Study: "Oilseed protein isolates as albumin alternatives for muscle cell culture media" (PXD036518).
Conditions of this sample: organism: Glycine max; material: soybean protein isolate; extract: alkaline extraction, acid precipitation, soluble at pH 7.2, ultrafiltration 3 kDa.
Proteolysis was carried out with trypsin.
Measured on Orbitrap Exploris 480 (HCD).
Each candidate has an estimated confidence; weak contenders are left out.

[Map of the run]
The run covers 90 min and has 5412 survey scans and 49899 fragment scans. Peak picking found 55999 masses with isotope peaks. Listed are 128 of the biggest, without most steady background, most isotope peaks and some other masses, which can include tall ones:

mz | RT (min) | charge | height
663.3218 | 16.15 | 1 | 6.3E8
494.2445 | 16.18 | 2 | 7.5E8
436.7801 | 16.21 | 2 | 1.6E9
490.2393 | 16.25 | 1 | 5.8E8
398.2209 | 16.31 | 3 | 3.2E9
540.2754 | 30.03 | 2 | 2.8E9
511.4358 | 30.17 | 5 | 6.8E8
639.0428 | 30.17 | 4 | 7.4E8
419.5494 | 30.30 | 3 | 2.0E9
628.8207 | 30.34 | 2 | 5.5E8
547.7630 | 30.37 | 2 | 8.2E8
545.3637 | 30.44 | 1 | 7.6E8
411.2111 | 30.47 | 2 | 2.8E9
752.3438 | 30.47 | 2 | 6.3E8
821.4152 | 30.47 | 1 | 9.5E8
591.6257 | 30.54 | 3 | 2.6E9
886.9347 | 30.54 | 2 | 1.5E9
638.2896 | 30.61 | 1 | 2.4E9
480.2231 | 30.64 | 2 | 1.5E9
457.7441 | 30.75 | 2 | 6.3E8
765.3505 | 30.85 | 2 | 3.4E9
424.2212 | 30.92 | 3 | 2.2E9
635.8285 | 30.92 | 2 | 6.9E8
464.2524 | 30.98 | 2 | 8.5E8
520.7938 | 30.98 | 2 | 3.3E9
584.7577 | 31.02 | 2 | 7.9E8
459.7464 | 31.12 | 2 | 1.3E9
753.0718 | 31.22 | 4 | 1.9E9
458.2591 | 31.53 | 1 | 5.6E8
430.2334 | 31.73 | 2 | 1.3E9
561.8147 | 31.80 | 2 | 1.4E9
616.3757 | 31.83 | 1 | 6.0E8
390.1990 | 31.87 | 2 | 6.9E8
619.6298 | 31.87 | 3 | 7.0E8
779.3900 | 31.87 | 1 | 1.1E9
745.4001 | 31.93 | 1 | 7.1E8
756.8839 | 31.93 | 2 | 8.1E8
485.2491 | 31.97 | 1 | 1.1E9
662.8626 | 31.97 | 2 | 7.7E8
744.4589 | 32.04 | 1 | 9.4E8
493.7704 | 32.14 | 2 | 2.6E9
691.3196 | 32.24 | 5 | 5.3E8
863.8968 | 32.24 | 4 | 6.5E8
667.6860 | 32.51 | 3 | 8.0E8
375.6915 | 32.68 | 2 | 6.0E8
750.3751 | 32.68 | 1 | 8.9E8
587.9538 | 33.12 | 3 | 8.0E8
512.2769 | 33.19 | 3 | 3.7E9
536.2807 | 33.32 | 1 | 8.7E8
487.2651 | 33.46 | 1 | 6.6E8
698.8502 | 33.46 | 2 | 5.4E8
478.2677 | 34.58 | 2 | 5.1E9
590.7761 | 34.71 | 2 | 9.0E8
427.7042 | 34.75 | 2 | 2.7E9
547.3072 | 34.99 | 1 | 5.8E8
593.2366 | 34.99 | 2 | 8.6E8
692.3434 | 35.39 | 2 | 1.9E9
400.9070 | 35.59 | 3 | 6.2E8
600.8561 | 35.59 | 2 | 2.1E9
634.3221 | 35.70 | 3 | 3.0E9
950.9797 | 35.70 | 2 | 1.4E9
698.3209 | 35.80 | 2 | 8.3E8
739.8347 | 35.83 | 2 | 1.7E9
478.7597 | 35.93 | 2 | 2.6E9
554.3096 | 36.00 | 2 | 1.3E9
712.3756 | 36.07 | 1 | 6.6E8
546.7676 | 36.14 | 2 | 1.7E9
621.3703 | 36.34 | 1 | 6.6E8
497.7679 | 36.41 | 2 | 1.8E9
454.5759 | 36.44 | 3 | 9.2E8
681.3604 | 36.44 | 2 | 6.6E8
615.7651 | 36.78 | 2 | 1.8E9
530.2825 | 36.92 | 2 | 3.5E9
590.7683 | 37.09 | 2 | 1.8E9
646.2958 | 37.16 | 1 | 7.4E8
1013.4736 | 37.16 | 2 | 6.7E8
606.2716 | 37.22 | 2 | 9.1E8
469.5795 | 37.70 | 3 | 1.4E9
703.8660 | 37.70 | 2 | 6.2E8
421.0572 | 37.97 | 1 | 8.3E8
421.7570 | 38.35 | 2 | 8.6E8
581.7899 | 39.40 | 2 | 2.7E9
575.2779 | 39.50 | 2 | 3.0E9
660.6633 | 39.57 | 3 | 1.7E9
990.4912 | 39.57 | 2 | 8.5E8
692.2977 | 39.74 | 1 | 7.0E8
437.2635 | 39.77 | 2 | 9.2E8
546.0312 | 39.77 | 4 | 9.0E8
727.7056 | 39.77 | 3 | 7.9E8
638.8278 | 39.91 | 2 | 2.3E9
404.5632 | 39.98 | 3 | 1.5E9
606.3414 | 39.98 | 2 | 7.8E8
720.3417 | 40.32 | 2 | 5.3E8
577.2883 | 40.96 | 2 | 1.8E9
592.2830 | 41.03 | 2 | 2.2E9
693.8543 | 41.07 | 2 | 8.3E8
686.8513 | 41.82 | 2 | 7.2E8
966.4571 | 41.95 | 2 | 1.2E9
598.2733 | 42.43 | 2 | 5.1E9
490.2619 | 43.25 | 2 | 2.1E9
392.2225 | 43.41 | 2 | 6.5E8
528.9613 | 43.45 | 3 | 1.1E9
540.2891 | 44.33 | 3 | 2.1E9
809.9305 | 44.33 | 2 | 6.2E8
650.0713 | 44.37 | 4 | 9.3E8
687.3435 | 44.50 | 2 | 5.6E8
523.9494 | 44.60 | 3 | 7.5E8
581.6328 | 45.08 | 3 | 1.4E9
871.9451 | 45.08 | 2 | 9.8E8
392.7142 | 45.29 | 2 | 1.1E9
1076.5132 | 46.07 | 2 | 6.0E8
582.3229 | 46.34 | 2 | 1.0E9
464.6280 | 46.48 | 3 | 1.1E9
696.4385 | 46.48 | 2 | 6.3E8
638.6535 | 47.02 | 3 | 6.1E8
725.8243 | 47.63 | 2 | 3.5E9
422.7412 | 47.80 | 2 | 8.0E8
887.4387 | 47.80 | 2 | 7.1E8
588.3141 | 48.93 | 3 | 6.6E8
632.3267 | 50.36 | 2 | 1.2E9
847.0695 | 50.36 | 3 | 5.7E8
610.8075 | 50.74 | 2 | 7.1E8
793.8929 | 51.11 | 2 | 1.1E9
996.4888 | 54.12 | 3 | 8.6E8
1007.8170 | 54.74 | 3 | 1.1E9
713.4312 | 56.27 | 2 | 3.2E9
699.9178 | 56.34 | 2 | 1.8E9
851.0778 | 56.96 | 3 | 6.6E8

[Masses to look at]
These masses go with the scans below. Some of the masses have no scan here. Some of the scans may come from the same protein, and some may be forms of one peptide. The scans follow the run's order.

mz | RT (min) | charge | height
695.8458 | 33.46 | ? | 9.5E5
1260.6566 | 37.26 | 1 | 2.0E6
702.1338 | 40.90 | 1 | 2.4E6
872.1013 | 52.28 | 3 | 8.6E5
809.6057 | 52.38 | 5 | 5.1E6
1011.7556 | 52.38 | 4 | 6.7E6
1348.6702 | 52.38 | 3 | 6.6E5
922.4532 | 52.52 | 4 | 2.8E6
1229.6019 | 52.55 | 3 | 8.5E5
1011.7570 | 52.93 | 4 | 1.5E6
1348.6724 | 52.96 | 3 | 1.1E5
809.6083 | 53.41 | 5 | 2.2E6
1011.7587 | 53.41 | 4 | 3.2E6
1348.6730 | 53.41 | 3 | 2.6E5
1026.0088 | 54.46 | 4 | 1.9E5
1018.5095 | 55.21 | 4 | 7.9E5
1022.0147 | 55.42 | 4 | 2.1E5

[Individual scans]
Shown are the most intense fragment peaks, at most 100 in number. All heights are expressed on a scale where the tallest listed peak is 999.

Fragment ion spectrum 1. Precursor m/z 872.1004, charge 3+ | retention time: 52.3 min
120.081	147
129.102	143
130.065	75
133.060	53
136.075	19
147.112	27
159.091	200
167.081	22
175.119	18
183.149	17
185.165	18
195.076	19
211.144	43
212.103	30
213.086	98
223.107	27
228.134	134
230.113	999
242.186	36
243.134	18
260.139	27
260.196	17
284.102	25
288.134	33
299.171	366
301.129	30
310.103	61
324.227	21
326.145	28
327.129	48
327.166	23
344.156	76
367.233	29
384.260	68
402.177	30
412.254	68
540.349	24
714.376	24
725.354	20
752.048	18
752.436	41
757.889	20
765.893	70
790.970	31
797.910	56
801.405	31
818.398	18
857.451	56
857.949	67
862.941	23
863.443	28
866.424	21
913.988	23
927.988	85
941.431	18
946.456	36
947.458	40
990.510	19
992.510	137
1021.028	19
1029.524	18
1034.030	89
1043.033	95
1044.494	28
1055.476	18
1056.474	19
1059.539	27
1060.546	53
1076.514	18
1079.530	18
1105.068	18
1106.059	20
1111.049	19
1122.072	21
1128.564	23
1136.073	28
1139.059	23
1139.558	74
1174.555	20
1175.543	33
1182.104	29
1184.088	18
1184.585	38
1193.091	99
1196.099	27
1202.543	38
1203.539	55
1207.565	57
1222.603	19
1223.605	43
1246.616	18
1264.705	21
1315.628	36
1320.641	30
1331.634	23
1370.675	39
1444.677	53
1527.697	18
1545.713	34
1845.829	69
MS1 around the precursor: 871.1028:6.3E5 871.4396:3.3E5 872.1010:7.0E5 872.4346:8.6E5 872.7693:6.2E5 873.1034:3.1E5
Proposed peptide: LNALKPDNRIESEGGFIETWNPN (confidence 0.99)
Fragment ions: y1+ 133.060; y2+ 230.113; y3+ 344.156; b2+ 228.134; b3+ 299.171; b4+ 412.254; b5+ 540.349; b7+ 752.436; b11+ 1264.705; b15++ 797.910; b17++ 927.988; b18++ 992.510; b19++ 1043.033; b20++ 1136.073; b21++ 1193.091; y2-H2O+ 212.103; y2-NH3+ 213.086; y3-H2O+ 326.145; y3-NH3+ 327.129; y16-NH3+ 1845.829; b19-H2O++ 1034.030; b21-H2O++ 1184.088; b21-NH3++ 1184.585; a4+ 384.260; precursor-NH3+++ 866.424; internal-LK 242.186; internal-IE 243.134; internal-TW-CO 260.139; internal-TW 288.134; internal-WN 301.129; internal-TWN 402.177; internal-PDNRIE 725.354; imm(F) 120.081; imm(W) 159.091

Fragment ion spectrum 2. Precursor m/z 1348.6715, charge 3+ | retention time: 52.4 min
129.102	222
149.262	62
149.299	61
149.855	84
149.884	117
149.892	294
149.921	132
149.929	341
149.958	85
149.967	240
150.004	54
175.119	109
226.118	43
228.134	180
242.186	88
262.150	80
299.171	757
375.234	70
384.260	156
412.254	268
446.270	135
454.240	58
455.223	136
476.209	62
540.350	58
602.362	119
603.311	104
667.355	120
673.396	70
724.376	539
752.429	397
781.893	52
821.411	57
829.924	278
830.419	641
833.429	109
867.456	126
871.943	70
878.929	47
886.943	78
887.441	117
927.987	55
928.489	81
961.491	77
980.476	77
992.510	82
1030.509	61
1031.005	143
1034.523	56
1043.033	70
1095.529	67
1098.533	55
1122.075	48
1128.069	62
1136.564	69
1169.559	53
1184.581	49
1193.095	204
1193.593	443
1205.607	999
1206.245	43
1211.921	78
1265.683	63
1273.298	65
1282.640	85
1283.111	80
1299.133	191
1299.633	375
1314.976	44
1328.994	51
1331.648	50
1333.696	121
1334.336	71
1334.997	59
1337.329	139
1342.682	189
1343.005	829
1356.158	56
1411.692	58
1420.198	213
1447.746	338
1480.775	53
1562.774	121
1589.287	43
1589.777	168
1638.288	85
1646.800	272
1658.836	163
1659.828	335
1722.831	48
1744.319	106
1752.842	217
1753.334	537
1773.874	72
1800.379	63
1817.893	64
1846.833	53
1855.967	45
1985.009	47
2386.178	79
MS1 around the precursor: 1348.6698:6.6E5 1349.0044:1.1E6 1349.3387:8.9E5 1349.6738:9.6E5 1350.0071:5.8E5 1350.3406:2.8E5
Against scan 1, this peptide measures about 1429.71 Da heavier. Shared peaks include that scan's b3+, b4+, b5+, b7+, b17++, b18++, b19++ and b21++. Shifted by that mass: scan 1's y1+ to 1562.774 (y14+ here), y2+ to 1659.828 (y15+ here), y3+ to 1773.874 (y16+ here).
Proposed peptide: LNALKPDNRIESEGGFIETWNPN[Deamidated]NKPFQC[Carbamidomethyl]AGVALSR (confidence 0.95)
Fragment ions: y1+ 175.119; y2+ 262.150; y3+ 375.234; y4+ 446.270; y6+ 602.362; y7+ 673.396; y8+ 833.429; y9+ 961.491; y11+ 1205.607; y11++ 603.311; y12+ 1333.696; y12++ 667.355; y13+ 1447.746; y13++ 724.376; y14+ 1562.774; y14++ 781.893; y15+ 1659.828; y15++ 830.419; y16+ 1773.874; y16++ 887.441; y17++ 980.476; y18++ 1031.005; y19++ 1095.529; y28++ 1589.777; y29++ 1646.800; y31++ 1752.842; b2+ 228.134; b3+ 299.171; b4+ 412.254; b5+ 540.350; b7+ 752.429; b13+ 1480.775; b17++ 927.987; b18++ 992.510; b19++ 1043.033; b21++ 1193.095; b23++ 1299.133; b24++ 1356.158; b25++ 1420.198; y15-H2O++ 821.411; y16-NH3++ 878.929; y29-NH3++ 1638.288; y31-NH3++ 1744.319; b19-NH3++ 1034.523; b21-NH3++ 1184.581; b25-NH3++ 1411.692; a4+ 384.260; precursor-NH3+++ 1343.005; internal-LK 242.186; internal-KPDN 455.223; b17++ iso1 928.489; b21++ iso1 1193.593; b23++ iso1 1299.633; y31++ iso1 1753.334

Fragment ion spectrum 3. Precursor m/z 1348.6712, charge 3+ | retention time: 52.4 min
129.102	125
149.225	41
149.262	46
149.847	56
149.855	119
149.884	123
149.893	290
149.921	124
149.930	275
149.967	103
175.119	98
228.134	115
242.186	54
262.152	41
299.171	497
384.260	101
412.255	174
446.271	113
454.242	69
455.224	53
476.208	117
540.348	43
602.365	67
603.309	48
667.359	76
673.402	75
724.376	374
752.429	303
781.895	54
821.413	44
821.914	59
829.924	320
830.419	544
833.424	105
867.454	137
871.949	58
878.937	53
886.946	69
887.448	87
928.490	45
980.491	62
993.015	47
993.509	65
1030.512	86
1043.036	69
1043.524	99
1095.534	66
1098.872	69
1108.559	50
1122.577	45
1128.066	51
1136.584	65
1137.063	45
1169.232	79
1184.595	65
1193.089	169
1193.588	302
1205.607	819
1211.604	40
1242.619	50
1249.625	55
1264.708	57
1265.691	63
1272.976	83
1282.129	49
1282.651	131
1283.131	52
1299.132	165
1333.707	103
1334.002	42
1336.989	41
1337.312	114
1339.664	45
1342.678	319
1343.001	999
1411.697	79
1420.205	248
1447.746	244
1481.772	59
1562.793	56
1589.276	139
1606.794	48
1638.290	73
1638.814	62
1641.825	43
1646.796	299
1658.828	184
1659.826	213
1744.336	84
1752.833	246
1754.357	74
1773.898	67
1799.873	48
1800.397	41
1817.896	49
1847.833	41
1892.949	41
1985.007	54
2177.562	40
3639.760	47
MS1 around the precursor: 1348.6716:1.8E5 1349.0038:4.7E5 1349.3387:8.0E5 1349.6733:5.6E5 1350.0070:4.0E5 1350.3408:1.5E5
Same precursor as scan 2 and at about the same time. A modification may sit on another residue here, which would move the fragments between the two sites. Shared peaks include scan 2's y11+, y11++, y12+, y12++, y13+, y13++, y29++ and y31++.
Proposed peptide: LNALKPDN[Deamidated]RIESEGGFIETWNPNNKPFQC[Carbamidomethyl]AGVALSR (confidence 0.99)
Fragment ions: y1+ 175.119; y2+ 262.152; y4+ 446.271; y6+ 602.365; y7+ 673.402; y8+ 833.424; y10+ 1108.559; y11+ 1205.607; y11++ 603.309; y12+ 1333.707; y12++ 667.359; y13+ 1447.746; y13++ 724.376; y15+ 1658.828; y15++ 829.924; y16++ 886.946; y18++ 1030.512; y23++ 1282.129; y28++ 1589.276; y29++ 1646.796; y31++ 1752.833; b2+ 228.134; b3+ 299.171; b4+ 412.255; b5+ 540.348; b7+ 752.429; b8+ 867.454; b11+ 1265.691; b13+ 1481.772; b16++ 871.949; b17++ 928.490; b18+ 1985.007; b18++ 993.015; b19++ 1043.524; b21++ 1193.588; b23++ 1299.132; b25++ 1420.205; b32++ 1799.873; y15-NH3+ 1641.825; y15-NH3++ 821.413; y29-NH3++ 1638.290; y31-NH3++ 1744.336; b20-NH3++ 1128.066; b21-H2O++ 1184.595; b25-NH3++ 1411.697; a4+ 384.260; precursor-H2O+++ 1342.678; precursor-NH3+++ 1343.001; internal-LK 242.186; internal-PNNK 454.242; y15-NH3++ iso1 821.914; y15++ iso1 830.419; y16++ iso1 887.448; b18++ iso1 993.509; y15+ iso1 1659.826

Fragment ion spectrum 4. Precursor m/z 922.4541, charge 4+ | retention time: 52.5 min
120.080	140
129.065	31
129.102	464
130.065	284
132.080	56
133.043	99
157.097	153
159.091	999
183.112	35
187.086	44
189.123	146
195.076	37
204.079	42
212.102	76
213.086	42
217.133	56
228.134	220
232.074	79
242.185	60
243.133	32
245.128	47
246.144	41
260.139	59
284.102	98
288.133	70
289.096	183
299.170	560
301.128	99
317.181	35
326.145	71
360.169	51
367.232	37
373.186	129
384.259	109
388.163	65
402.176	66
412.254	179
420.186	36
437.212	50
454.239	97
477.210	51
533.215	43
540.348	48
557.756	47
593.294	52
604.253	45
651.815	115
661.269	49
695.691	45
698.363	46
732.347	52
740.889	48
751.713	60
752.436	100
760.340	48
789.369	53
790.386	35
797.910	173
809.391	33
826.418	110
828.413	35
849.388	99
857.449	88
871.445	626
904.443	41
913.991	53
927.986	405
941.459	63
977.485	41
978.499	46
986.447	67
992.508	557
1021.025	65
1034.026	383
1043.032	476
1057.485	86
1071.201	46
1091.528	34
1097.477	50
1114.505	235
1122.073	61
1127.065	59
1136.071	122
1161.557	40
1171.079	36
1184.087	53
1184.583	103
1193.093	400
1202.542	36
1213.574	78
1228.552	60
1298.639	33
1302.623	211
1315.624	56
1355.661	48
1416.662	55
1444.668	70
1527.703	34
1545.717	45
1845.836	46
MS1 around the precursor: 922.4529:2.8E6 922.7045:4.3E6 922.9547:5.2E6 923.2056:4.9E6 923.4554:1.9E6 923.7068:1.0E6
Relative to scan 1, the neutral mass is about 1072.51 Da heavier. The peaks in common include scan 1's b4+, b5+, b15++, b17++, b18++, b19++, b20++ and b21++. Shifted by that mass: scan 1's y2+ to 1302.623 (y12+ here), y3+ to 1416.662 (y13+ here).
Proposed peptide: LNALKPDNRIESEGGFIETWNPNNKPFQC[Carbamidomethyl]AGVA (confidence 0.99)
Fragment ions: y2+ 189.123; y3+ 246.144; y4+ 317.181; y5+ 477.210; y8+ 849.388; y9+ 977.485; y10+ 1091.528; y12+ 1302.623; y12++ 651.815; y13+ 1416.662; b2+ 228.134; b3+ 299.170; b4+ 412.254; b5+ 540.348; b13++ 740.889; b15++ 797.910; b16++ 871.445; b17++ 927.986; b18++ 992.508; b19++ 1043.032; b19+++ 695.691; b20++ 1136.071; b21++ 1193.093; b23++ 1298.639; b24++ 1355.661; b19-H2O++ 1034.026; b20-H2O++ 1127.065; b21-H2O++ 1184.087; b21-NH3++ 1184.583; a4+ 384.259; internal-AG 129.065; internal-GV-CO 129.102; internal-GV 157.097; internal-C[Carbamidomethyl]A-CO 204.079; internal-NP 212.102; internal-PD 213.086; internal-PF-CO 217.133; internal-C[Carbamidomethyl]A 232.074; internal-LK 242.185; internal-IE 243.133; internal-PF 245.128; internal-TW-CO 260.139; internal-TW 288.133; internal-QC[Carbamidomethyl] 289.096; internal-WN 301.128; internal-NPN 326.145; internal-PFQ 373.186; internal-C[Carbamidomethyl]AGV 388.163; internal-TWN 402.176; internal-PNNK 454.239; internal-PFQC[Carbamidomethyl] 533.215; internal-PFQC[Carbamidomethyl]A 604.253; internal-PNNKPF 698.363; imm(F) 120.080; imm(C(cam)) 133.043; imm(W) 159.091

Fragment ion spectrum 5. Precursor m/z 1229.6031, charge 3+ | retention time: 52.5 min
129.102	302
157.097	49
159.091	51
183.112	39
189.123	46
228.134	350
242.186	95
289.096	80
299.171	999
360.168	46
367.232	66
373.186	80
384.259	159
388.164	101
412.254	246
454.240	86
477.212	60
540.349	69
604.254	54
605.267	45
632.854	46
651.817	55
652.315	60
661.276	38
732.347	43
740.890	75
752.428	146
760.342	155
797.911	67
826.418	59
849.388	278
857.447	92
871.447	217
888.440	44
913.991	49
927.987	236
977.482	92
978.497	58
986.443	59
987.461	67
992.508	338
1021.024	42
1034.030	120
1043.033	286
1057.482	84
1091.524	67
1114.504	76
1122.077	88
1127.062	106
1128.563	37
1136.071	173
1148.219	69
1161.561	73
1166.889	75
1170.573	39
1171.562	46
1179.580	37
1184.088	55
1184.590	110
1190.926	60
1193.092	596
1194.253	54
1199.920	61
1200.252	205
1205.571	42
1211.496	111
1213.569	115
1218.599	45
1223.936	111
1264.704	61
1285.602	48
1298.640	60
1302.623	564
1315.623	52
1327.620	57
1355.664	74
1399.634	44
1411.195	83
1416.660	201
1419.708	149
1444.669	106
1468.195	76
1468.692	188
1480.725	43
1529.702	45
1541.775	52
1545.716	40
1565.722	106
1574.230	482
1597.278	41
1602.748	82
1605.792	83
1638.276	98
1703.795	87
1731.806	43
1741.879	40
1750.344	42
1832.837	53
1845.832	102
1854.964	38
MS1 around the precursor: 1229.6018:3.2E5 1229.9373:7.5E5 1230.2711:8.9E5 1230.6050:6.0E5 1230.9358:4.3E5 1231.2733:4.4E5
Same neutral mass as scan 4, in a different charge state and at about the same time. Recurring here: that scan's y2+, y5+, y8+, y9+, y10+, y12+, y12++ and y13+.
Proposed peptide: LNALKPDNRIESEGGFIETWNPNNKPFQC[Carbamidomethyl]AGVA (confidence 0.99)
Fragment ions: y2+ 189.123; y5+ 477.212; y6+ 605.267; y8+ 849.388; y9+ 977.482; y10+ 1091.524; y11+ 1205.571; y12+ 1302.623; y12++ 651.817; y13+ 1416.660; y14+ 1602.748; y15+ 1703.795; y16+ 1832.837; y26++ 1468.195; y28++ 1574.230; y29++ 1638.276; b2+ 228.134; b3+ 299.171; b4+ 412.254; b5+ 540.349; b7+ 752.428; b11+ 1264.704; b11++ 632.854; b13++ 740.890; b15++ 797.911; b16+ 1741.879; b16++ 871.447; b17+ 1854.964; b17++ 927.987; b18++ 992.508; b19++ 1043.033; b20++ 1136.071; b21++ 1193.092; b23++ 1298.640; b24++ 1355.664; b25++ 1419.708; b27++ 1541.775; b28++ 1605.792; y12-NH3+ 1285.602; y13-NH3+ 1399.634; y28-NH3++ 1565.722; b19-H2O++ 1034.030; b20-H2O++ 1127.062; b21-H2O++ 1184.088; b28-NH3++ 1597.278; a4+ 384.259; precursor-NH3+++ 1223.936; internal-GV-CO 129.102; internal-GV 157.097; internal-LK 242.186; internal-QC[Carbamidomethyl] 289.096; internal-PFQ 373.186; internal-C[Carbamidomethyl]AGV 388.164; internal-PNNK 454.240; internal-PFQC[Carbamidomethyl]A 604.254; internal-PFQC[Carbamidomethyl]AG 661.276; imm(W) 159.091; y12++ iso1 652.315; b21-H2O++ iso1 1184.590; y26++ iso1 1468.692

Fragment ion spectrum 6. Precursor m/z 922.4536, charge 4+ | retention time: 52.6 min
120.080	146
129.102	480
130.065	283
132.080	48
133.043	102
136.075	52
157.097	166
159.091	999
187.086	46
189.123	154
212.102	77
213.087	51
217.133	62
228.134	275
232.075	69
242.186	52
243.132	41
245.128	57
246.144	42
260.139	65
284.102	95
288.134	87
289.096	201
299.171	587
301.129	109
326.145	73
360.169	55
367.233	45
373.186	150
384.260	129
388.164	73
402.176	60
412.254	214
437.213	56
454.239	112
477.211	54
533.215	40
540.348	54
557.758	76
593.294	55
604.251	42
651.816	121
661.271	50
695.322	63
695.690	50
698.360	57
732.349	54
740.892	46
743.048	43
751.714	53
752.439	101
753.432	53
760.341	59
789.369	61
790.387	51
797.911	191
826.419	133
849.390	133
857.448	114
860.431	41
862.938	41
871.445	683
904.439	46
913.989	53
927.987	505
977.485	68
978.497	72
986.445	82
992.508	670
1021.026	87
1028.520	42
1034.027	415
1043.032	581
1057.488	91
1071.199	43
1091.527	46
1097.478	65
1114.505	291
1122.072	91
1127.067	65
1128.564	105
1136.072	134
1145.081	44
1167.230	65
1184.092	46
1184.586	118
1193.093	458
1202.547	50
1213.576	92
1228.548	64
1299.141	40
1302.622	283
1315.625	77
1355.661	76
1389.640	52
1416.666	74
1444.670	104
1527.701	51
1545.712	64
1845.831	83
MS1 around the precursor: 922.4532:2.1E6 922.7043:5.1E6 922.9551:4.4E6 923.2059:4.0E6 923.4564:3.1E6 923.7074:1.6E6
Same precursor as scan 4 and at about the same time. Recurring here: scan 4's y3+, y5+, y8+, y9+, y10+, y12+, y12++ and y13+.
Proposed peptide: LNALKPDNRIESEGGFIETWNPNNKPFQC[Carbamidomethyl]AGVA (confidence 0.99)
Fragment ions: y2+ 189.123; y3+ 246.144; y5+ 477.211; y8+ 849.390; y9+ 977.485; y10+ 1091.527; y12+ 1302.622; y12++ 651.816; y13+ 1416.666; b2+ 228.134; b3+ 299.171; b4+ 412.254; b5+ 540.348; b13++ 740.892; b15++ 797.911; b16++ 871.445; b17++ 927.987; b18++ 992.508; b19++ 1043.032; b19+++ 695.690; b20++ 1136.072; b21++ 1193.093; b24++ 1355.661; b16-NH3++ 862.938; b19-H2O++ 1034.027; b20-H2O++ 1127.067; b21-H2O++ 1184.092; b21-NH3++ 1184.586; a4+ 384.260; internal-GV-CO 129.102; internal-GV 157.097; internal-NP 212.102; internal-PD 213.087; internal-PF-CO 217.133; internal-C[Carbamidomethyl]A 232.075; internal-LK 242.186; internal-IE 243.132; internal-PF 245.128; internal-TW-CO 260.139; internal-TW 288.134; internal-QC[Carbamidomethyl] 289.096; internal-WN 301.129; internal-NPN 326.145; internal-PFQ 373.186; internal-C[Carbamidomethyl]AGV 388.164; internal-TWN 402.176; internal-PNNK 454.239; internal-PFQC[Carbamidomethyl] 533.215; internal-PFQC[Carbamidomethyl]A 604.251; internal-PFQC[Carbamidomethyl]AG 661.271; internal-PNNKPF 698.360; imm(F) 120.080; imm(C(cam)) 133.043; imm(W) 159.091; y9+ iso1 978.497

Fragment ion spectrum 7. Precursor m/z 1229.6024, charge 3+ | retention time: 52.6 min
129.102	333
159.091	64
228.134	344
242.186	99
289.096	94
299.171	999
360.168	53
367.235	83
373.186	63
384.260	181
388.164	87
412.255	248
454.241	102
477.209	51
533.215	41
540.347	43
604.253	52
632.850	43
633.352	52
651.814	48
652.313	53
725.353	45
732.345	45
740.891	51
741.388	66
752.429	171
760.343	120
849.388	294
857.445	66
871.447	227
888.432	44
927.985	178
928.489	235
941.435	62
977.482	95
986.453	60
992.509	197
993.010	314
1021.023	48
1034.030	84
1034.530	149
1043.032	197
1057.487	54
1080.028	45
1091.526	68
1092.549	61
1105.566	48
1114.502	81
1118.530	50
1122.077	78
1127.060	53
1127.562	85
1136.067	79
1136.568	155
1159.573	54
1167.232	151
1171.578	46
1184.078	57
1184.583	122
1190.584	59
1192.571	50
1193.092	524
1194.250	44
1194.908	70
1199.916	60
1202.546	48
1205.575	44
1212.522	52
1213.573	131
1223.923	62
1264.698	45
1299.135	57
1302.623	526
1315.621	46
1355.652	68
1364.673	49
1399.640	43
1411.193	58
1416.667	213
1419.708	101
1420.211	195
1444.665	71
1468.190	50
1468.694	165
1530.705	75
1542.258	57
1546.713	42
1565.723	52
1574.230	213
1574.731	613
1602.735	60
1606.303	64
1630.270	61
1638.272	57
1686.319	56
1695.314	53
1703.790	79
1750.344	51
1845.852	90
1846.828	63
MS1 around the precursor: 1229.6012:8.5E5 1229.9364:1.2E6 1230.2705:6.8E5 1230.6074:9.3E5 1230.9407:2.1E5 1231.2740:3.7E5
The same neutral mass as scan 6, at another charge and at about the same time. Shared peaks include that scan's b24++, y5+, y8+, y9+, y10+, y12+, y12++ and y13+.
Proposed peptide: LNALKPDNRIESEGGFIETWNPNNKPFQC[Carbamidomethyl]AGVA (confidence 0.99)
Fragment ions: y5+ 477.209; y8+ 849.388; y9+ 977.482; y10+ 1091.526; y11+ 1205.575; y12+ 1302.623; y12++ 651.814; y13+ 1416.667; y14+ 1602.735; y15+ 1703.790; y26++ 1468.190; y28++ 1574.230; y29++ 1638.272; b2+ 228.134; b3+ 299.171; b4+ 412.255; b5+ 540.347; b7+ 752.429; b11+ 1264.698; b11++ 632.850; b13++ 740.891; b16++ 871.447; b17++ 927.985; b18++ 992.509; b19++ 1043.032; b20++ 1136.067; b21++ 1193.092; b24++ 1355.652; b25++ 1419.708; y13-NH3+ 1399.640; y28-NH3++ 1565.723; y30-NH3++ 1686.319; b19-H2O++ 1034.030; b20-H2O++ 1127.060; b20-NH3++ 1127.562; b21-H2O++ 1184.078; b21-NH3++ 1184.583; a4+ 384.260; precursor-NH3+++ 1223.923; internal-LK 242.186; internal-QC[Carbamidomethyl] 289.096; internal-PFQ 373.186; internal-C[Carbamidomethyl]AGV 388.164; internal-PNNK 454.241; internal-PFQC[Carbamidomethyl] 533.215; internal-PFQC[Carbamidomethyl]A 604.253; internal-PDNRIE 725.353; imm(W) 159.091; b11++ iso1 633.352; y12++ iso1 652.313; b13++ iso1 741.388; b17++ iso1 928.489; b18++ iso1 993.010; b19-H2O++ iso1 1034.530; b20++ iso1 1136.568; b25++ iso1 1420.211; y26++ iso1 1468.694; y28++ iso1 1574.731

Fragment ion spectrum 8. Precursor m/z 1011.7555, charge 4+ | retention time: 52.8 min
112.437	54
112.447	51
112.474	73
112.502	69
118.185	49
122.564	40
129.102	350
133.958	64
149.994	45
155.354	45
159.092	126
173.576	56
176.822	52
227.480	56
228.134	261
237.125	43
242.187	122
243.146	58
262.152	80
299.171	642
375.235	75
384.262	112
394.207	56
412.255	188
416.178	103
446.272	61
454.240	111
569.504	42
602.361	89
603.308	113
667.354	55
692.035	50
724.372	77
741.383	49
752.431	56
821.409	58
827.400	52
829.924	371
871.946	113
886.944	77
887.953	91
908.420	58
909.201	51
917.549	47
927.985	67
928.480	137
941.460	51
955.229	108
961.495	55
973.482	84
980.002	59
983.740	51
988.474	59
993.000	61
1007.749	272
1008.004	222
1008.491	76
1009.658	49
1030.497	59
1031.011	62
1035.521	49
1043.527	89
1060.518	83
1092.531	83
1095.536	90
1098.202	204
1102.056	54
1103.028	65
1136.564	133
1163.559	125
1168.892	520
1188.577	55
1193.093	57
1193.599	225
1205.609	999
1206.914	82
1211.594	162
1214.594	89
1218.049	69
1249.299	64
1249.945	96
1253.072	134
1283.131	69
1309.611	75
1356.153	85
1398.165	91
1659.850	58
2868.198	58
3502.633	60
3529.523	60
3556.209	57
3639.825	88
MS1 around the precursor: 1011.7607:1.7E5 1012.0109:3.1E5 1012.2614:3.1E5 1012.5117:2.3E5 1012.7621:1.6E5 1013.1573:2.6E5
Same neutral mass as scan 2, at another charge and at about the same time. A modification may sit on another residue here, which would move the fragments between the two sites. Recurring here: that scan's y3+, y4+, y6+, y9+, y11+, y11++, y12++ and y13++.
Proposed peptide: LNALKPDN[Deamidated]RIESEGGFIETWNPNNKPFQC[Carbamidomethyl]AGVALSR (confidence 0.90)
Fragment ions: y2+ 262.152; y3+ 375.235; y4+ 446.272; y6+ 602.361; y9+ 961.495; y11+ 1205.609; y11++ 603.308; y12++ 667.354; y13++ 724.372; y15++ 829.924; y16++ 886.944; y29+++ 1098.202; y31+++ 1168.892; y32+++ 1211.594; b2+ 228.134; b3+ 299.171; b4+ 412.255; b7+ 752.431; b13++ 741.383; b16++ 871.946; b17++ 928.480; b18++ 993.000; b19++ 1043.527; b20++ 1136.564; b21++ 1193.599; b24++ 1356.153; y11-NH3+ 1188.577; y15-NH3++ 821.409; a4+ 384.262; internal-LK 242.187; internal-NK 243.146; internal-PNNK 454.240; imm(W) 159.092

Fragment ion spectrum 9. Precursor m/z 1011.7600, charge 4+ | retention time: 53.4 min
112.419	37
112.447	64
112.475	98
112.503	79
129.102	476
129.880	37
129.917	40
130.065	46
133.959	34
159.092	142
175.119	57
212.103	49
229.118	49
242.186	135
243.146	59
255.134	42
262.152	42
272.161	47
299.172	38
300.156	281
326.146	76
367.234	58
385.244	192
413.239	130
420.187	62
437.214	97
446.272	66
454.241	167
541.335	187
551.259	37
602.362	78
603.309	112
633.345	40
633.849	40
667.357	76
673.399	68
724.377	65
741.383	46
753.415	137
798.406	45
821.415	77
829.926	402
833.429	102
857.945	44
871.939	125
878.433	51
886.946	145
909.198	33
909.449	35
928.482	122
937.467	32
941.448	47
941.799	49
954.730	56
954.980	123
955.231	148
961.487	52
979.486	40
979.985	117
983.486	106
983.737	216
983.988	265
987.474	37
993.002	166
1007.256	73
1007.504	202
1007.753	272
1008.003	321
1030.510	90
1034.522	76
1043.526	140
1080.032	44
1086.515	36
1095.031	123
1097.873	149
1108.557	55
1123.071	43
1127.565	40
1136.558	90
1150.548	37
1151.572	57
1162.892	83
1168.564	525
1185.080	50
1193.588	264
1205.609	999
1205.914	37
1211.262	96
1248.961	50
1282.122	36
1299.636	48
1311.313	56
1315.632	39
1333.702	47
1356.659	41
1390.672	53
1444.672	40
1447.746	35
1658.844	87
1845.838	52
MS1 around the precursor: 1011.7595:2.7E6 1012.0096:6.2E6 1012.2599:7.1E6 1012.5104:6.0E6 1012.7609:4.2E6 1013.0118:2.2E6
The same precursor as scan 8. A modification may sit on another residue here, which would move the fragments between the two sites. Shared peaks include that scan's y6+, y9+, y11+, y11++, y12++, y13++, y15++ and y16++.
Proposed peptide: LN[Deamidated]ALKPDNRIESEGGFIETWNPNNKPFQC[Carbamidomethyl]AGVALSR (confidence 0.98)
Fragment ions: y1+ 175.119; y2+ 262.152; y4+ 446.272; y6+ 602.362; y7+ 673.399; y8+ 833.429; y9+ 961.487; y10+ 1108.557; y11+ 1205.609; y11++ 603.309; y12+ 1333.702; y12++ 667.357; y13+ 1447.746; y13++ 724.377; y15+ 1658.844; y15++ 829.926; y16++ 886.946; y17++ 979.985; y18++ 1030.510; y19++ 1095.031; y20++ 1151.572; y23++ 1282.122; y29+++ 1097.873; y31+++ 1168.564; y32+++ 1211.262; y33+++ 1248.961; y34++++ 954.730; y35++++ 983.486; b2+ 229.118; b3+ 300.156; b4+ 413.239; b5+ 541.335; b7+ 753.415; b11++ 633.345; b13++ 741.383; b15++ 798.406; b16++ 871.939; b17++ 928.482; b18++ 993.002; b19++ 1043.526; b20++ 1136.558; b21++ 1193.588; b26+++ 979.486; y15-NH3++ 821.415; y16-NH3++ 878.433; y19-NH3++ 1086.515; b19-H2O++ 1034.522; b20-H2O++ 1127.565; b21-NH3++ 1185.080; a3+ 272.161; a4+ 385.244; precursor-H2O++++ 1007.256; precursor-NH3++++ 1007.504; internal-NP 212.103; internal-LK 242.186; internal-NK 243.146; internal-AGVA 299.172; internal-NPN 326.146; internal-PNNK 454.241; imm(W) 159.092; b11++ iso1 633.849; y34++++ iso1 954.980; y34++++ iso2 955.231; y35++++ iso1 983.737; y35++++ iso2 983.988; precursor-NH3++++ iso1 1007.753; precursor-NH3++++ iso2 1008.003

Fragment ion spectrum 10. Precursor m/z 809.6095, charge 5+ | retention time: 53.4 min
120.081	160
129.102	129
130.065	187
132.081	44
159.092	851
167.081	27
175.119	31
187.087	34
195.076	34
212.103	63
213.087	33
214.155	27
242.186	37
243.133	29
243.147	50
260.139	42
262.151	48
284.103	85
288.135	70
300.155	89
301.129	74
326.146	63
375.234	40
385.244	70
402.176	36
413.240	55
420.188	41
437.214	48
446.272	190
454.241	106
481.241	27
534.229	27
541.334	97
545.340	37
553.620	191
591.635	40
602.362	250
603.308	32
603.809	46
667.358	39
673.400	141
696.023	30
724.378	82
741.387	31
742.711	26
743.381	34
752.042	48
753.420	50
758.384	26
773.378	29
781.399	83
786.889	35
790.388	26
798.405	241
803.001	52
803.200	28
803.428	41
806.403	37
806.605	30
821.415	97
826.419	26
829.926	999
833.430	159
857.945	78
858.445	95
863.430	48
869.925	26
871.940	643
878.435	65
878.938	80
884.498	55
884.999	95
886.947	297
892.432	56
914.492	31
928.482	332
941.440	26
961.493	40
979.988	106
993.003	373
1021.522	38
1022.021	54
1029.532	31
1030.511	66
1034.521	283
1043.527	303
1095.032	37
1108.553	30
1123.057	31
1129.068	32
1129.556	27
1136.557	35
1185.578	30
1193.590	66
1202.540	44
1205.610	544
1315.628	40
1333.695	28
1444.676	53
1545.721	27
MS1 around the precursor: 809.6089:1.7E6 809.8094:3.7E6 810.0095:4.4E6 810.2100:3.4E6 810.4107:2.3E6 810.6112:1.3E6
The same neutral mass as scan 9, at another charge and at about the same time. Recurring here: that scan's y12+, y12++, y13++, y15++, y16++, y17++, y18++ and y19++.
Proposed peptide: LN[Deamidated]ALKPDNRIESEGGFIETWNPNNKPFQC[Carbamidomethyl]AGVALSR (confidence 0.98)
Fragment ions: y1+ 175.119; y2+ 262.151; y3+ 375.234; y4+ 446.272; y5+ 545.340; y6+ 602.362; y7+ 673.400; y8+ 833.430; y9+ 961.493; y10+ 1108.553; y11+ 1205.610; y11++ 603.308; y12+ 1333.695; y12++ 667.358; y13++ 724.378; y14++ 781.399; y15++ 829.926; y15+++ 553.620; y16++ 886.947; y16+++ 591.635; y17++ 979.988; y18++ 1030.511; y19++ 1095.032; b3+ 300.155; b4+ 413.240; b5+ 541.334; b7+ 753.420; b13++ 741.387; b15++ 798.405; b16++ 871.940; b17++ 928.482; b18++ 993.003; b19++ 1043.527; b19+++ 696.023; b20++ 1136.557; b21++ 1193.590; y15-NH3++ 821.415; y16-NH3++ 878.435; b16-NH3++ 863.430; b19-H2O++ 1034.521; a4+ 385.244; internal-NP 212.103; internal-PD 213.087; internal-LK 242.186; internal-IE 243.133; internal-NK 243.147; internal-TW-CO 260.139; internal-TW 288.135; internal-WN 301.129; internal-NPN 326.146; internal-TWN 402.176; internal-PNNK 454.241; imm(F) 120.081; imm(W) 159.092; y11++ iso1 603.809; y16-NH3++ iso1 878.938

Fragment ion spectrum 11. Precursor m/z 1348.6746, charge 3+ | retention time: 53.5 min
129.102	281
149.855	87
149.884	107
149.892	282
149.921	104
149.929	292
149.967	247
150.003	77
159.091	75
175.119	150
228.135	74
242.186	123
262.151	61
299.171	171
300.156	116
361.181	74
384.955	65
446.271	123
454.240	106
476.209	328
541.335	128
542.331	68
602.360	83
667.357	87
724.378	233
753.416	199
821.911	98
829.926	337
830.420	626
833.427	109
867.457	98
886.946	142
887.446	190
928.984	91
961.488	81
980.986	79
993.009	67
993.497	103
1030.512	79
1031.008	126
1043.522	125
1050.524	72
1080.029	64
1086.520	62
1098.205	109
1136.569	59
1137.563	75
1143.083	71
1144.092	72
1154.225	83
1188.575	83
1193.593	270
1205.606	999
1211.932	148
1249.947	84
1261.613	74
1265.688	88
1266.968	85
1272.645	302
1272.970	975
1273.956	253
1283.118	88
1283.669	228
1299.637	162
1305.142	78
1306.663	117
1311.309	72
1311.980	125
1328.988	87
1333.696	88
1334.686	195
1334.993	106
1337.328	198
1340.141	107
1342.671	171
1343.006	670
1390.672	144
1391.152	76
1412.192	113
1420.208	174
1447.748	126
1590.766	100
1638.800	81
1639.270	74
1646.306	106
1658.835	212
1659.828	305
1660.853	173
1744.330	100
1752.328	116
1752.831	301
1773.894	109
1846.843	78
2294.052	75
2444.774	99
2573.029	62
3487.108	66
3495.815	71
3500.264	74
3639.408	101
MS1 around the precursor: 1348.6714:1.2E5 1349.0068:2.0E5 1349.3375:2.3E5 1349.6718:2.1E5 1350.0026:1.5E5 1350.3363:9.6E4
Proposed peptide: LN[Deamidated]ALKPDNRIESEGGFIETWNPNNKPFQC[Carbamidomethyl]AGVALSR (confidence 0.45) / LNALKPDN[Deamidated]RIESEGGFIETWNPNNKPFQC[Carbamidomethyl]AGVALSR (confidence 0.05) / something unlisted (confidence 0.50)
Fragment ions, assuming the first: y1+ 175.119; y2+ 262.151; y4+ 446.271; y6+ 602.360; y8+ 833.427; y9+ 961.488; y11+ 1205.606; y12+ 1333.696; y12++ 667.357; y13+ 1447.748; y13++ 724.378; y15+ 1658.835; y15++ 829.926; y16++ 886.946; y18++ 1030.512; y29++ 1646.306; y31++ 1752.328; b3+ 300.156; b5+ 541.335; b7+ 753.416; b8+ 867.457; b11+ 1265.688; b18++ 993.009; b19++ 1043.522; b20++ 1136.569; b21++ 1193.593; b25++ 1420.208; y11-NH3+ 1188.575; y19-NH3++ 1086.520; precursor-H2O+++ 1342.671; precursor-NH3+++ 1343.006; internal-AGV 228.135; internal-AGVA 299.171; internal-PNNK 454.240; imm(W) 159.091; y16++ iso1 887.446; y18++ iso1 1031.008; y15+ iso1 1659.828; y31++ iso1 1752.831

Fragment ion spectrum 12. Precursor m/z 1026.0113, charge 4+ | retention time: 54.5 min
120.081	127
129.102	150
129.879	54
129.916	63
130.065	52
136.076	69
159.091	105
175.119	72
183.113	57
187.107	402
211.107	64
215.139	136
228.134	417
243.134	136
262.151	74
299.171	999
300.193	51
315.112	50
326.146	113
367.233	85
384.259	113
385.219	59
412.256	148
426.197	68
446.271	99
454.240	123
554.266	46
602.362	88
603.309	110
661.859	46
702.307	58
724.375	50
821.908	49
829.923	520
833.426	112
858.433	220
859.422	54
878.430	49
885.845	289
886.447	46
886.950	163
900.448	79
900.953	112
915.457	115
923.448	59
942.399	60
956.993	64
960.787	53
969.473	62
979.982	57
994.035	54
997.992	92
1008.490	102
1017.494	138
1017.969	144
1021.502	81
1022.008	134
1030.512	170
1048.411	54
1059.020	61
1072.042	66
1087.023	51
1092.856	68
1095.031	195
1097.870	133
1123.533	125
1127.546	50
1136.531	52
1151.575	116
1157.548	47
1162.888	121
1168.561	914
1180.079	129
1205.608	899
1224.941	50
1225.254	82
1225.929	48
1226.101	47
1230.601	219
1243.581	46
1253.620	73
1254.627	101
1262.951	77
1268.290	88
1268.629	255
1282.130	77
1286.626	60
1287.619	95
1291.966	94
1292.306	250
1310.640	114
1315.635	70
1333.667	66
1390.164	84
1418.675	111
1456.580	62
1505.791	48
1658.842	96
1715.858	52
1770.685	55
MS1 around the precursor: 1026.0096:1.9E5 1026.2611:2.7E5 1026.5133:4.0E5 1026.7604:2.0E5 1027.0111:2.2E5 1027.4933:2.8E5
Against scan 10, the neutral mass is about 57.00 Da heavier. Recurring here: that scan's y11+, y11++, y13++, y15++, y16++, y17++, y18++ and y19++. Moved by the same mass, divided by the ion's charge: scan 10's b16++ to 900.448, b17++ to 956.993, b19++ to 1072.042.
Proposed peptide: LNALK[Carboxymethyl]PDNRIESEGGFIETWNPNNKPFQC[Carbamidomethyl]AGVALSR (confidence 0.65) / something unlisted (confidence 0.35)
Fragment ions: y1+ 175.119; y2+ 262.151; y4+ 446.271; y6+ 602.362; y8+ 833.426; y11+ 1205.608; y11++ 603.309; y13++ 724.375; y15+ 1658.842; y15++ 829.923; y16++ 886.950; y17++ 979.982; y18++ 1030.512; y19++ 1095.031; y20++ 1151.575; y22++ 1253.620; y23++ 1282.130; y25++ 1390.164; y29+++ 1097.870; y31+++ 1168.561; y32+++ 1230.601; y33+++ 1268.290; y34+++ 1291.966; b2+ 228.134; b3+ 299.171; b4+ 412.256; b11++ 661.859; b16++ 900.448; b17++ 956.993; b19++ 1072.042; b24+++ 923.448; y16-NH3++ 878.430; b2-NH3+ 211.107; a4+ 384.259; internal-IE-CO 215.139; internal-IE 243.134; internal-LK[Carboxymethyl] 300.193; internal-NPN 326.146; internal-PNNK 454.240; imm(F) 120.081; imm(W) 159.091; b16++ iso1 900.953; y33+++ iso1 1268.629; y34+++ iso1 1292.306

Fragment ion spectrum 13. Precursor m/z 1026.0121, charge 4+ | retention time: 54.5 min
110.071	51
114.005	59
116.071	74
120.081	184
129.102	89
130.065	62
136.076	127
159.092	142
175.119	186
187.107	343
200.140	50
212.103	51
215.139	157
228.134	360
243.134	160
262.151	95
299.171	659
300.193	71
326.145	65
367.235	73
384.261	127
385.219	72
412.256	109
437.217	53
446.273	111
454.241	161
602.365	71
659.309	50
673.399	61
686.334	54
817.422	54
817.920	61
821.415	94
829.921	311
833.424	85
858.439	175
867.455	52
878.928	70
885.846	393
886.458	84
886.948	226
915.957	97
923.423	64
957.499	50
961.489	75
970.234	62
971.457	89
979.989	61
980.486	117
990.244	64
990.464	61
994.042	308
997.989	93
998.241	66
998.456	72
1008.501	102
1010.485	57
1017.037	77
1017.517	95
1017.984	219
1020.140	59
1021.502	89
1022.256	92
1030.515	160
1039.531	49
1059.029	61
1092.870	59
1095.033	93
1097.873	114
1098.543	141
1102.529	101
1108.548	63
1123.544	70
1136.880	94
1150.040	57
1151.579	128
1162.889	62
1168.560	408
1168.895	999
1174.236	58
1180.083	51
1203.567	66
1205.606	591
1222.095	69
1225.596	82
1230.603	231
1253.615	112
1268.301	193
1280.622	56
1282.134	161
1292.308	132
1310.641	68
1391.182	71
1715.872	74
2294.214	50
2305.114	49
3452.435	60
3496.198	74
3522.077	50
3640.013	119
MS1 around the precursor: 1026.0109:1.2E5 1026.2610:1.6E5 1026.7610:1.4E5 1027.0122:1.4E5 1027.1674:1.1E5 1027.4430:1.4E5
Compared with scan 10, this peptide measures about 57.01 Da heavier. Shared peaks include scan 10's y9+, y10+, y11+, y15++, y16++, y17++, y18++ and y19++. Moved by the same mass, divided by the ion's charge: scan 10's b18++ to 1021.502, b21++ to 1222.095.
Proposed peptide: LNALK[Carboxymethyl]PDNRIESEGGFIETWNPNNKPFQC[Carbamidomethyl]AGVALSR (confidence 0.65) / something unlisted (confidence 0.35)
Fragment ions: y1+ 175.119; y2+ 262.151; y4+ 446.273; y6+ 602.365; y7+ 673.399; y8+ 833.424; y9+ 961.489; y10+ 1108.548; y11+ 1205.606; y15++ 829.921; y16++ 886.948; y17++ 979.989; y18++ 1030.515; y19++ 1095.033; y20++ 1151.579; y22++ 1253.615; y23++ 1282.134; y29+++ 1097.873; y31+++ 1168.560; y32+++ 1230.603; y33+++ 1268.301; b2+ 228.134; b3+ 299.171; b4+ 412.256; b18++ 1021.502; b21++ 1222.095; b34+++ 1280.622; y15-NH3++ 821.415; y17-NH3++ 971.457; b15-H2O++ 817.920; a2+ 200.140; a4+ 384.261; internal-NP 212.103; internal-IE-CO 215.139; internal-IE 243.134; internal-LK[Carboxymethyl] 300.193; internal-NPN 326.145; internal-PNNK 454.241; imm(F) 120.081; imm(W) 159.092; y17++ iso1 980.486; y31+++ iso1 1168.895

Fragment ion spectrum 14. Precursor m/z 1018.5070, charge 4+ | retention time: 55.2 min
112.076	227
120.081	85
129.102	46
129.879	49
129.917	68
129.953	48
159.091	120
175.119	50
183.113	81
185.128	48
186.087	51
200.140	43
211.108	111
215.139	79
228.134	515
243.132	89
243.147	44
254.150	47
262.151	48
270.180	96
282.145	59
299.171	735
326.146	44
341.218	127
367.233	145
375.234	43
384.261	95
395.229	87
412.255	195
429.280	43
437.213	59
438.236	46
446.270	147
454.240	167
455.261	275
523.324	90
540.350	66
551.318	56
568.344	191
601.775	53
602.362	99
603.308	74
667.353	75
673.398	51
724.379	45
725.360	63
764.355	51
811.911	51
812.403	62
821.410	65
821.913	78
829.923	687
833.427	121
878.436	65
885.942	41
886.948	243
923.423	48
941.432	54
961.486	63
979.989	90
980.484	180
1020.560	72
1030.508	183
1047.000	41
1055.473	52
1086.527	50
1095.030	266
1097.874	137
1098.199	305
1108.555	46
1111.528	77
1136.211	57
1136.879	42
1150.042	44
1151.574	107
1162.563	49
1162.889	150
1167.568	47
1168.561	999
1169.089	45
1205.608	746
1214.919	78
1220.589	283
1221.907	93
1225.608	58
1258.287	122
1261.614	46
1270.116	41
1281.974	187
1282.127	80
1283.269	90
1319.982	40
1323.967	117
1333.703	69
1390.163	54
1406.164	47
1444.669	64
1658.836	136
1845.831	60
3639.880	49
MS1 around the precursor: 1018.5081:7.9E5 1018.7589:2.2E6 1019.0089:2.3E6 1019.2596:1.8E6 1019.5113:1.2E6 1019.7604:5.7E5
Compared with scan 10, the neutral mass is about 26.99 Da heavier. The peaks in common include scan 10's y12+, y12++, y13++, y15++, y16++, y17++, y18++ and y19++. Moved by the same mass, divided by the ion's charge: that scan's b15++ to 811.911.
Proposed peptide: LNALK[Formyl]PDNRIESEGGFIETWNPNNKPFQC[Carbamidomethyl]AGVALSR (confidence 0.90)
Fragment ions: y1+ 175.119; y2+ 262.151; y3+ 375.234; y4+ 446.270; y6+ 602.362; y7+ 673.398; y8+ 833.427; y9+ 961.486; y10+ 1108.555; y11+ 1205.608; y11++ 603.308; y12+ 1333.703; y12++ 667.353; y13++ 724.379; y15+ 1658.836; y15++ 829.923; y16++ 886.948; y17++ 979.989; y18++ 1030.508; y19++ 1095.030; y20++ 1151.574; y23++ 1282.127; y25++ 1390.163; y29+++ 1097.874; y30+++ 1136.211; y31+++ 1168.561; y32+++ 1220.589; y33+++ 1258.287; y34+++ 1281.974; y35+++ 1319.982; b2+ 228.134; b3+ 299.171; b4+ 412.255; b5+ 568.344; b15++ 811.911; y15-NH3++ 821.410; y16-NH3++ 878.436; b2-NH3+ 211.108; b3-NH3+ 282.145; b4-NH3+ 395.229; b5-NH3+ 551.318; a2+ 200.140; a4+ 384.261; a5+ 540.350; internal-AL 185.128; internal-NA 186.087; internal-IE-CO 215.139; internal-IE 243.132; internal-NK 243.147; internal-K[Formyl]P 254.150; internal-LK[Formyl] 270.180; internal-NPN 326.146; internal-ALK[Formyl] 341.218; internal-LK[Formyl]P 367.233; internal-PNNK 454.240; internal-NALK[Formyl] 455.261; internal-PDNRIE 725.360; imm(F) 120.081; imm(W) 159.091; y15-NH3++ iso1 821.913; y17++ iso1 980.484; y29+++ iso1 1098.199

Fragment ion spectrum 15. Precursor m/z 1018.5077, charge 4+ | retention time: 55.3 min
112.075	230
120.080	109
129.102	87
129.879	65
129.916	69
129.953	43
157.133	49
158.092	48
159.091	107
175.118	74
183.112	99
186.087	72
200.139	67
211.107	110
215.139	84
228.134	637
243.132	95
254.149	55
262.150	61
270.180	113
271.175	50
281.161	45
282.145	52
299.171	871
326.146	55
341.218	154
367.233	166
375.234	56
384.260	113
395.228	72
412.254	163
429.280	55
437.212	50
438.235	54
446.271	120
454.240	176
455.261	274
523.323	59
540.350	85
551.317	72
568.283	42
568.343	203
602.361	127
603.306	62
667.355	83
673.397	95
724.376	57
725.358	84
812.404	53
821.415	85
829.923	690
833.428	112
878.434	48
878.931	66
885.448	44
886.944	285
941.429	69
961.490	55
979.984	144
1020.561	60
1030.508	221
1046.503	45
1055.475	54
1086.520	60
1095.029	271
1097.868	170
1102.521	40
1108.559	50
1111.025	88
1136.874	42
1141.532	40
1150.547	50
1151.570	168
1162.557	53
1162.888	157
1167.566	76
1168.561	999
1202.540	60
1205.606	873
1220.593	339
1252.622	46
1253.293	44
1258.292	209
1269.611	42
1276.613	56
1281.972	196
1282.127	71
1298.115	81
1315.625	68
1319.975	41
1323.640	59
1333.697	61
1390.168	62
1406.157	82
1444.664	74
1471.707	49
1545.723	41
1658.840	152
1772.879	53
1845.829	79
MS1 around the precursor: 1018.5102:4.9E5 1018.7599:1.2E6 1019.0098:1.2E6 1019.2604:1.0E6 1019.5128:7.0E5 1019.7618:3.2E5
The same precursor as scan 14 and at about the same time. Recurring here: that scan's y23++, y25++, y29+++, y31+++, y32+++, y33+++, y34+++ and y35+++.
Proposed peptide: LNALK[Formyl]PDNRIESEGGFIETWNPNNKPFQC[Carbamidomethyl]AGVALSR (confidence 0.90)
Fragment ions: y1+ 175.118; y2+ 262.150; y3+ 375.234; y4+ 446.271; y6+ 602.361; y7+ 673.397; y8+ 833.428; y9+ 961.490; y10+ 1108.559; y11+ 1205.606; y11++ 603.306; y12+ 1333.697; y12++ 667.355; y13++ 724.376; y15+ 1658.840; y15++ 829.923; y16+ 1772.879; y16++ 886.944; y17++ 979.984; y18++ 1030.508; y19++ 1095.029; y20++ 1151.570; y23++ 1282.127; y25++ 1390.168; y29+++ 1097.868; y31+++ 1168.561; y32+++ 1220.593; y33+++ 1258.292; y34+++ 1281.972; y35+++ 1319.975; b2+ 228.134; b3+ 299.171; b4+ 412.254; b5+ 568.343; b16++ 885.448; y1-NH3+ 158.092; y15-NH3++ 821.415; y16-NH3++ 878.434; y19-NH3++ 1086.520; b2-NH3+ 211.107; b3-H2O+ 281.161; b3-NH3+ 282.145; b4-NH3+ 395.228; b5-NH3+ 551.317; a2+ 200.139; a3+ 271.175; a4+ 384.260; a5+ 540.350; internal-NA 186.087; internal-IE-CO 215.139; internal-IE 243.132; internal-K[Formyl]P 254.149; internal-LK[Formyl] 270.180; internal-NPN 326.146; internal-ALK[Formyl] 341.218; internal-LK[Formyl]P 367.233; internal-PNNK 454.240; internal-NALK[Formyl] 455.261; internal-PDNRIE 725.358; imm(F) 120.080; imm(W) 159.091; y16-NH3++ iso1 878.931

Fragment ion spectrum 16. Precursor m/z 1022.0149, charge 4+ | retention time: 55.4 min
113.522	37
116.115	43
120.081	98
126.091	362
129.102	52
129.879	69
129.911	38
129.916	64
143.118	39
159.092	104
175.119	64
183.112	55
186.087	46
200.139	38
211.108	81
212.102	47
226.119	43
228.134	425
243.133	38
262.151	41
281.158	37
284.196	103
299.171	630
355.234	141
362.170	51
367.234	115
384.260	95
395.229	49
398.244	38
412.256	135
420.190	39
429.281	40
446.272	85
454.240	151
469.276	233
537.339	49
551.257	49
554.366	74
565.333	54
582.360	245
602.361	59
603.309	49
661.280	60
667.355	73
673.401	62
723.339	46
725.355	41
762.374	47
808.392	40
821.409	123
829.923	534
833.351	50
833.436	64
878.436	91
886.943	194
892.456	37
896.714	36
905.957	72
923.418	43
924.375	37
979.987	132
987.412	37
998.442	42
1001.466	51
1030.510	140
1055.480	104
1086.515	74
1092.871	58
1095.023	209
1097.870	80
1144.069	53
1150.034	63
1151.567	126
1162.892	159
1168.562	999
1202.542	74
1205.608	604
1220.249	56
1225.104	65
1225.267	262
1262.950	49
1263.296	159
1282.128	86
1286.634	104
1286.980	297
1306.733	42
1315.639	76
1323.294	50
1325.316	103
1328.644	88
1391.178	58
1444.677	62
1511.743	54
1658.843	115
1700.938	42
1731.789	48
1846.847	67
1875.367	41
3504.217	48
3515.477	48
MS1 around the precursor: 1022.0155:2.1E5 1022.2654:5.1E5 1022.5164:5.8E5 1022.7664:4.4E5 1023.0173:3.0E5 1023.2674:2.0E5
Relative to scan 15, the neutral mass is about 14.03 Da heavier. Shared peaks include scan 15's y16++, y17++, y18++, y19++, y20++, y23++, y29+++ and y31+++. Shifted by that mass, divided by the ion's charge: scan 15's b5+ to 582.360, b16++ to 892.456, y32+++ to 1225.267, y33+++ to 1262.950, y34+++ to 1286.634.
Proposed peptide: LNALK[Acetyl]PDNRIESEGGFIETWNPNNKPFQC[Carbamidomethyl]AGVALSR (confidence 0.90)
Fragment ions: y1+ 175.119; y2+ 262.151; y4+ 446.272; y6+ 602.361; y7+ 673.401; y8+ 833.436; y11+ 1205.608; y11++ 603.309; y12++ 667.355; y15+ 1658.843; y15++ 829.923; y16++ 886.943; y17++ 979.987; y18++ 1030.510; y19++ 1095.023; y20++ 1151.567; y21++ 1225.104; y23++ 1282.128; y29+++ 1097.870; y31+++ 1168.562; y32+++ 1225.267; y33+++ 1262.950; y34+++ 1286.634; b2+ 228.134; b3+ 299.171; b4+ 412.256; b5+ 582.360; b16++ 892.456; y15-NH3++ 821.409; y16-NH3++ 878.436; y19-NH3++ 1086.515; b2-NH3+ 211.108; b3-H2O+ 281.158; b4-NH3+ 395.229; b5-NH3+ 565.333; a2+ 200.139; a4+ 384.260; a5+ 554.366; internal-NA 186.087; internal-NP 212.102; internal-IE 243.133; internal-LK[Acetyl] 284.196; internal-ALK[Acetyl] 355.234; internal-PNNK 454.240; internal-NALK[Acetyl] 469.276; internal-PFQC[Carbamidomethyl]AG 661.280; internal-PDNRIE 725.355; imm(F) 120.081; imm(K(ac)-NH3) 126.091; imm(K(ac)) 143.118; imm(W) 159.092

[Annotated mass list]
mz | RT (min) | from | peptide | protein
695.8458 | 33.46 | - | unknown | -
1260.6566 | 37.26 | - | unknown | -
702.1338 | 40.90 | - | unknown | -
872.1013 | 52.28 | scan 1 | LNALKPDNRIESEGGFIETWNPN | GY2 (or a close relative)
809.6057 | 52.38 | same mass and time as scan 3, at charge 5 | LNALKPDN[Deamidated]RIESEGGFIETWNPNNKPFQC[Carbamidomethyl]AGVALSR | GY2 (or a close relative)
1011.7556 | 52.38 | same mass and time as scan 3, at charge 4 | LNALKPDN[Deamidated]RIESEGGFIETWNPNNKPFQC[Carbamidomethyl]AGVALSR | GY2 (or a close relative)
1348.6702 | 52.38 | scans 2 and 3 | LNALKPDN[Deamidated]RIESEGGFIETWNPNNKPFQC[Carbamidomethyl]AGVALSR | GY2 (or a close relative)
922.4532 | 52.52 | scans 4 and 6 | LNALKPDNRIESEGGFIETWNPNNKPFQC[Carbamidomethyl]AGVA | GY2 (or a close relative)
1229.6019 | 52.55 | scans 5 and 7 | LNALKPDNRIESEGGFIETWNPNNKPFQC[Carbamidomethyl]AGVA | GY2 (or a close relative)
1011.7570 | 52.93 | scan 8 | LNALKPDN[Deamidated]RIESEGGFIETWNPNNKPFQC[Carbamidomethyl]AGVALSR | GY2 (or a close relative)
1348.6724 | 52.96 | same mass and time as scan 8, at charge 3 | LNALKPDN[Deamidated]RIESEGGFIETWNPNNKPFQC[Carbamidomethyl]AGVALSR | GY2 (or a close relative)
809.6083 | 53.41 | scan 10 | LN[Deamidated]ALKPDNRIESEGGFIETWNPNNKPFQC[Carbamidomethyl]AGVALSR | GY2 (or a close relative)
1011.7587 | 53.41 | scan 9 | LN[Deamidated]ALKPDNRIESEGGFIETWNPNNKPFQC[Carbamidomethyl]AGVALSR | GY2 (or a close relative)
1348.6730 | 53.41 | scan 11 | LN[Deamidated]ALKPDNRIESEGGFIETWNPNNKPFQC[Carbamidomethyl]AGVALSR (only a guess) | GY2 (or a close relative), if the peptide is right
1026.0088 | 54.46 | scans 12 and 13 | LNALK[Carboxymethyl]PDNRIESEGGFIETWNPNNKPFQC[Carbamidomethyl]AGVALSR (uncertain) | GY2 (or a close relative), if the peptide is right
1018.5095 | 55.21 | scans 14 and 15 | LNALK[Formyl]PDNRIESEGGFIETWNPNNKPFQC[Carbamidomethyl]AGVALSR | GY2 (or a close relative)
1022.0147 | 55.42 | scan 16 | LNALK[Acetyl]PDNRIESEGGFIETWNPNNKPFQC[Carbamidomethyl]AGVALSR | GY2 (or a close relative)

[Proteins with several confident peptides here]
- Scans 1, 2, 3, 4, 5, 6, 7, 8, 9, 10, 14, 15 and 16: 3 peptides of Glycinin G2 (GY2, P04405). These scans cover residues 33-68 of its 485 residues. Each could also come from a close relative. Scans 11, 12 and 13 may belong here too.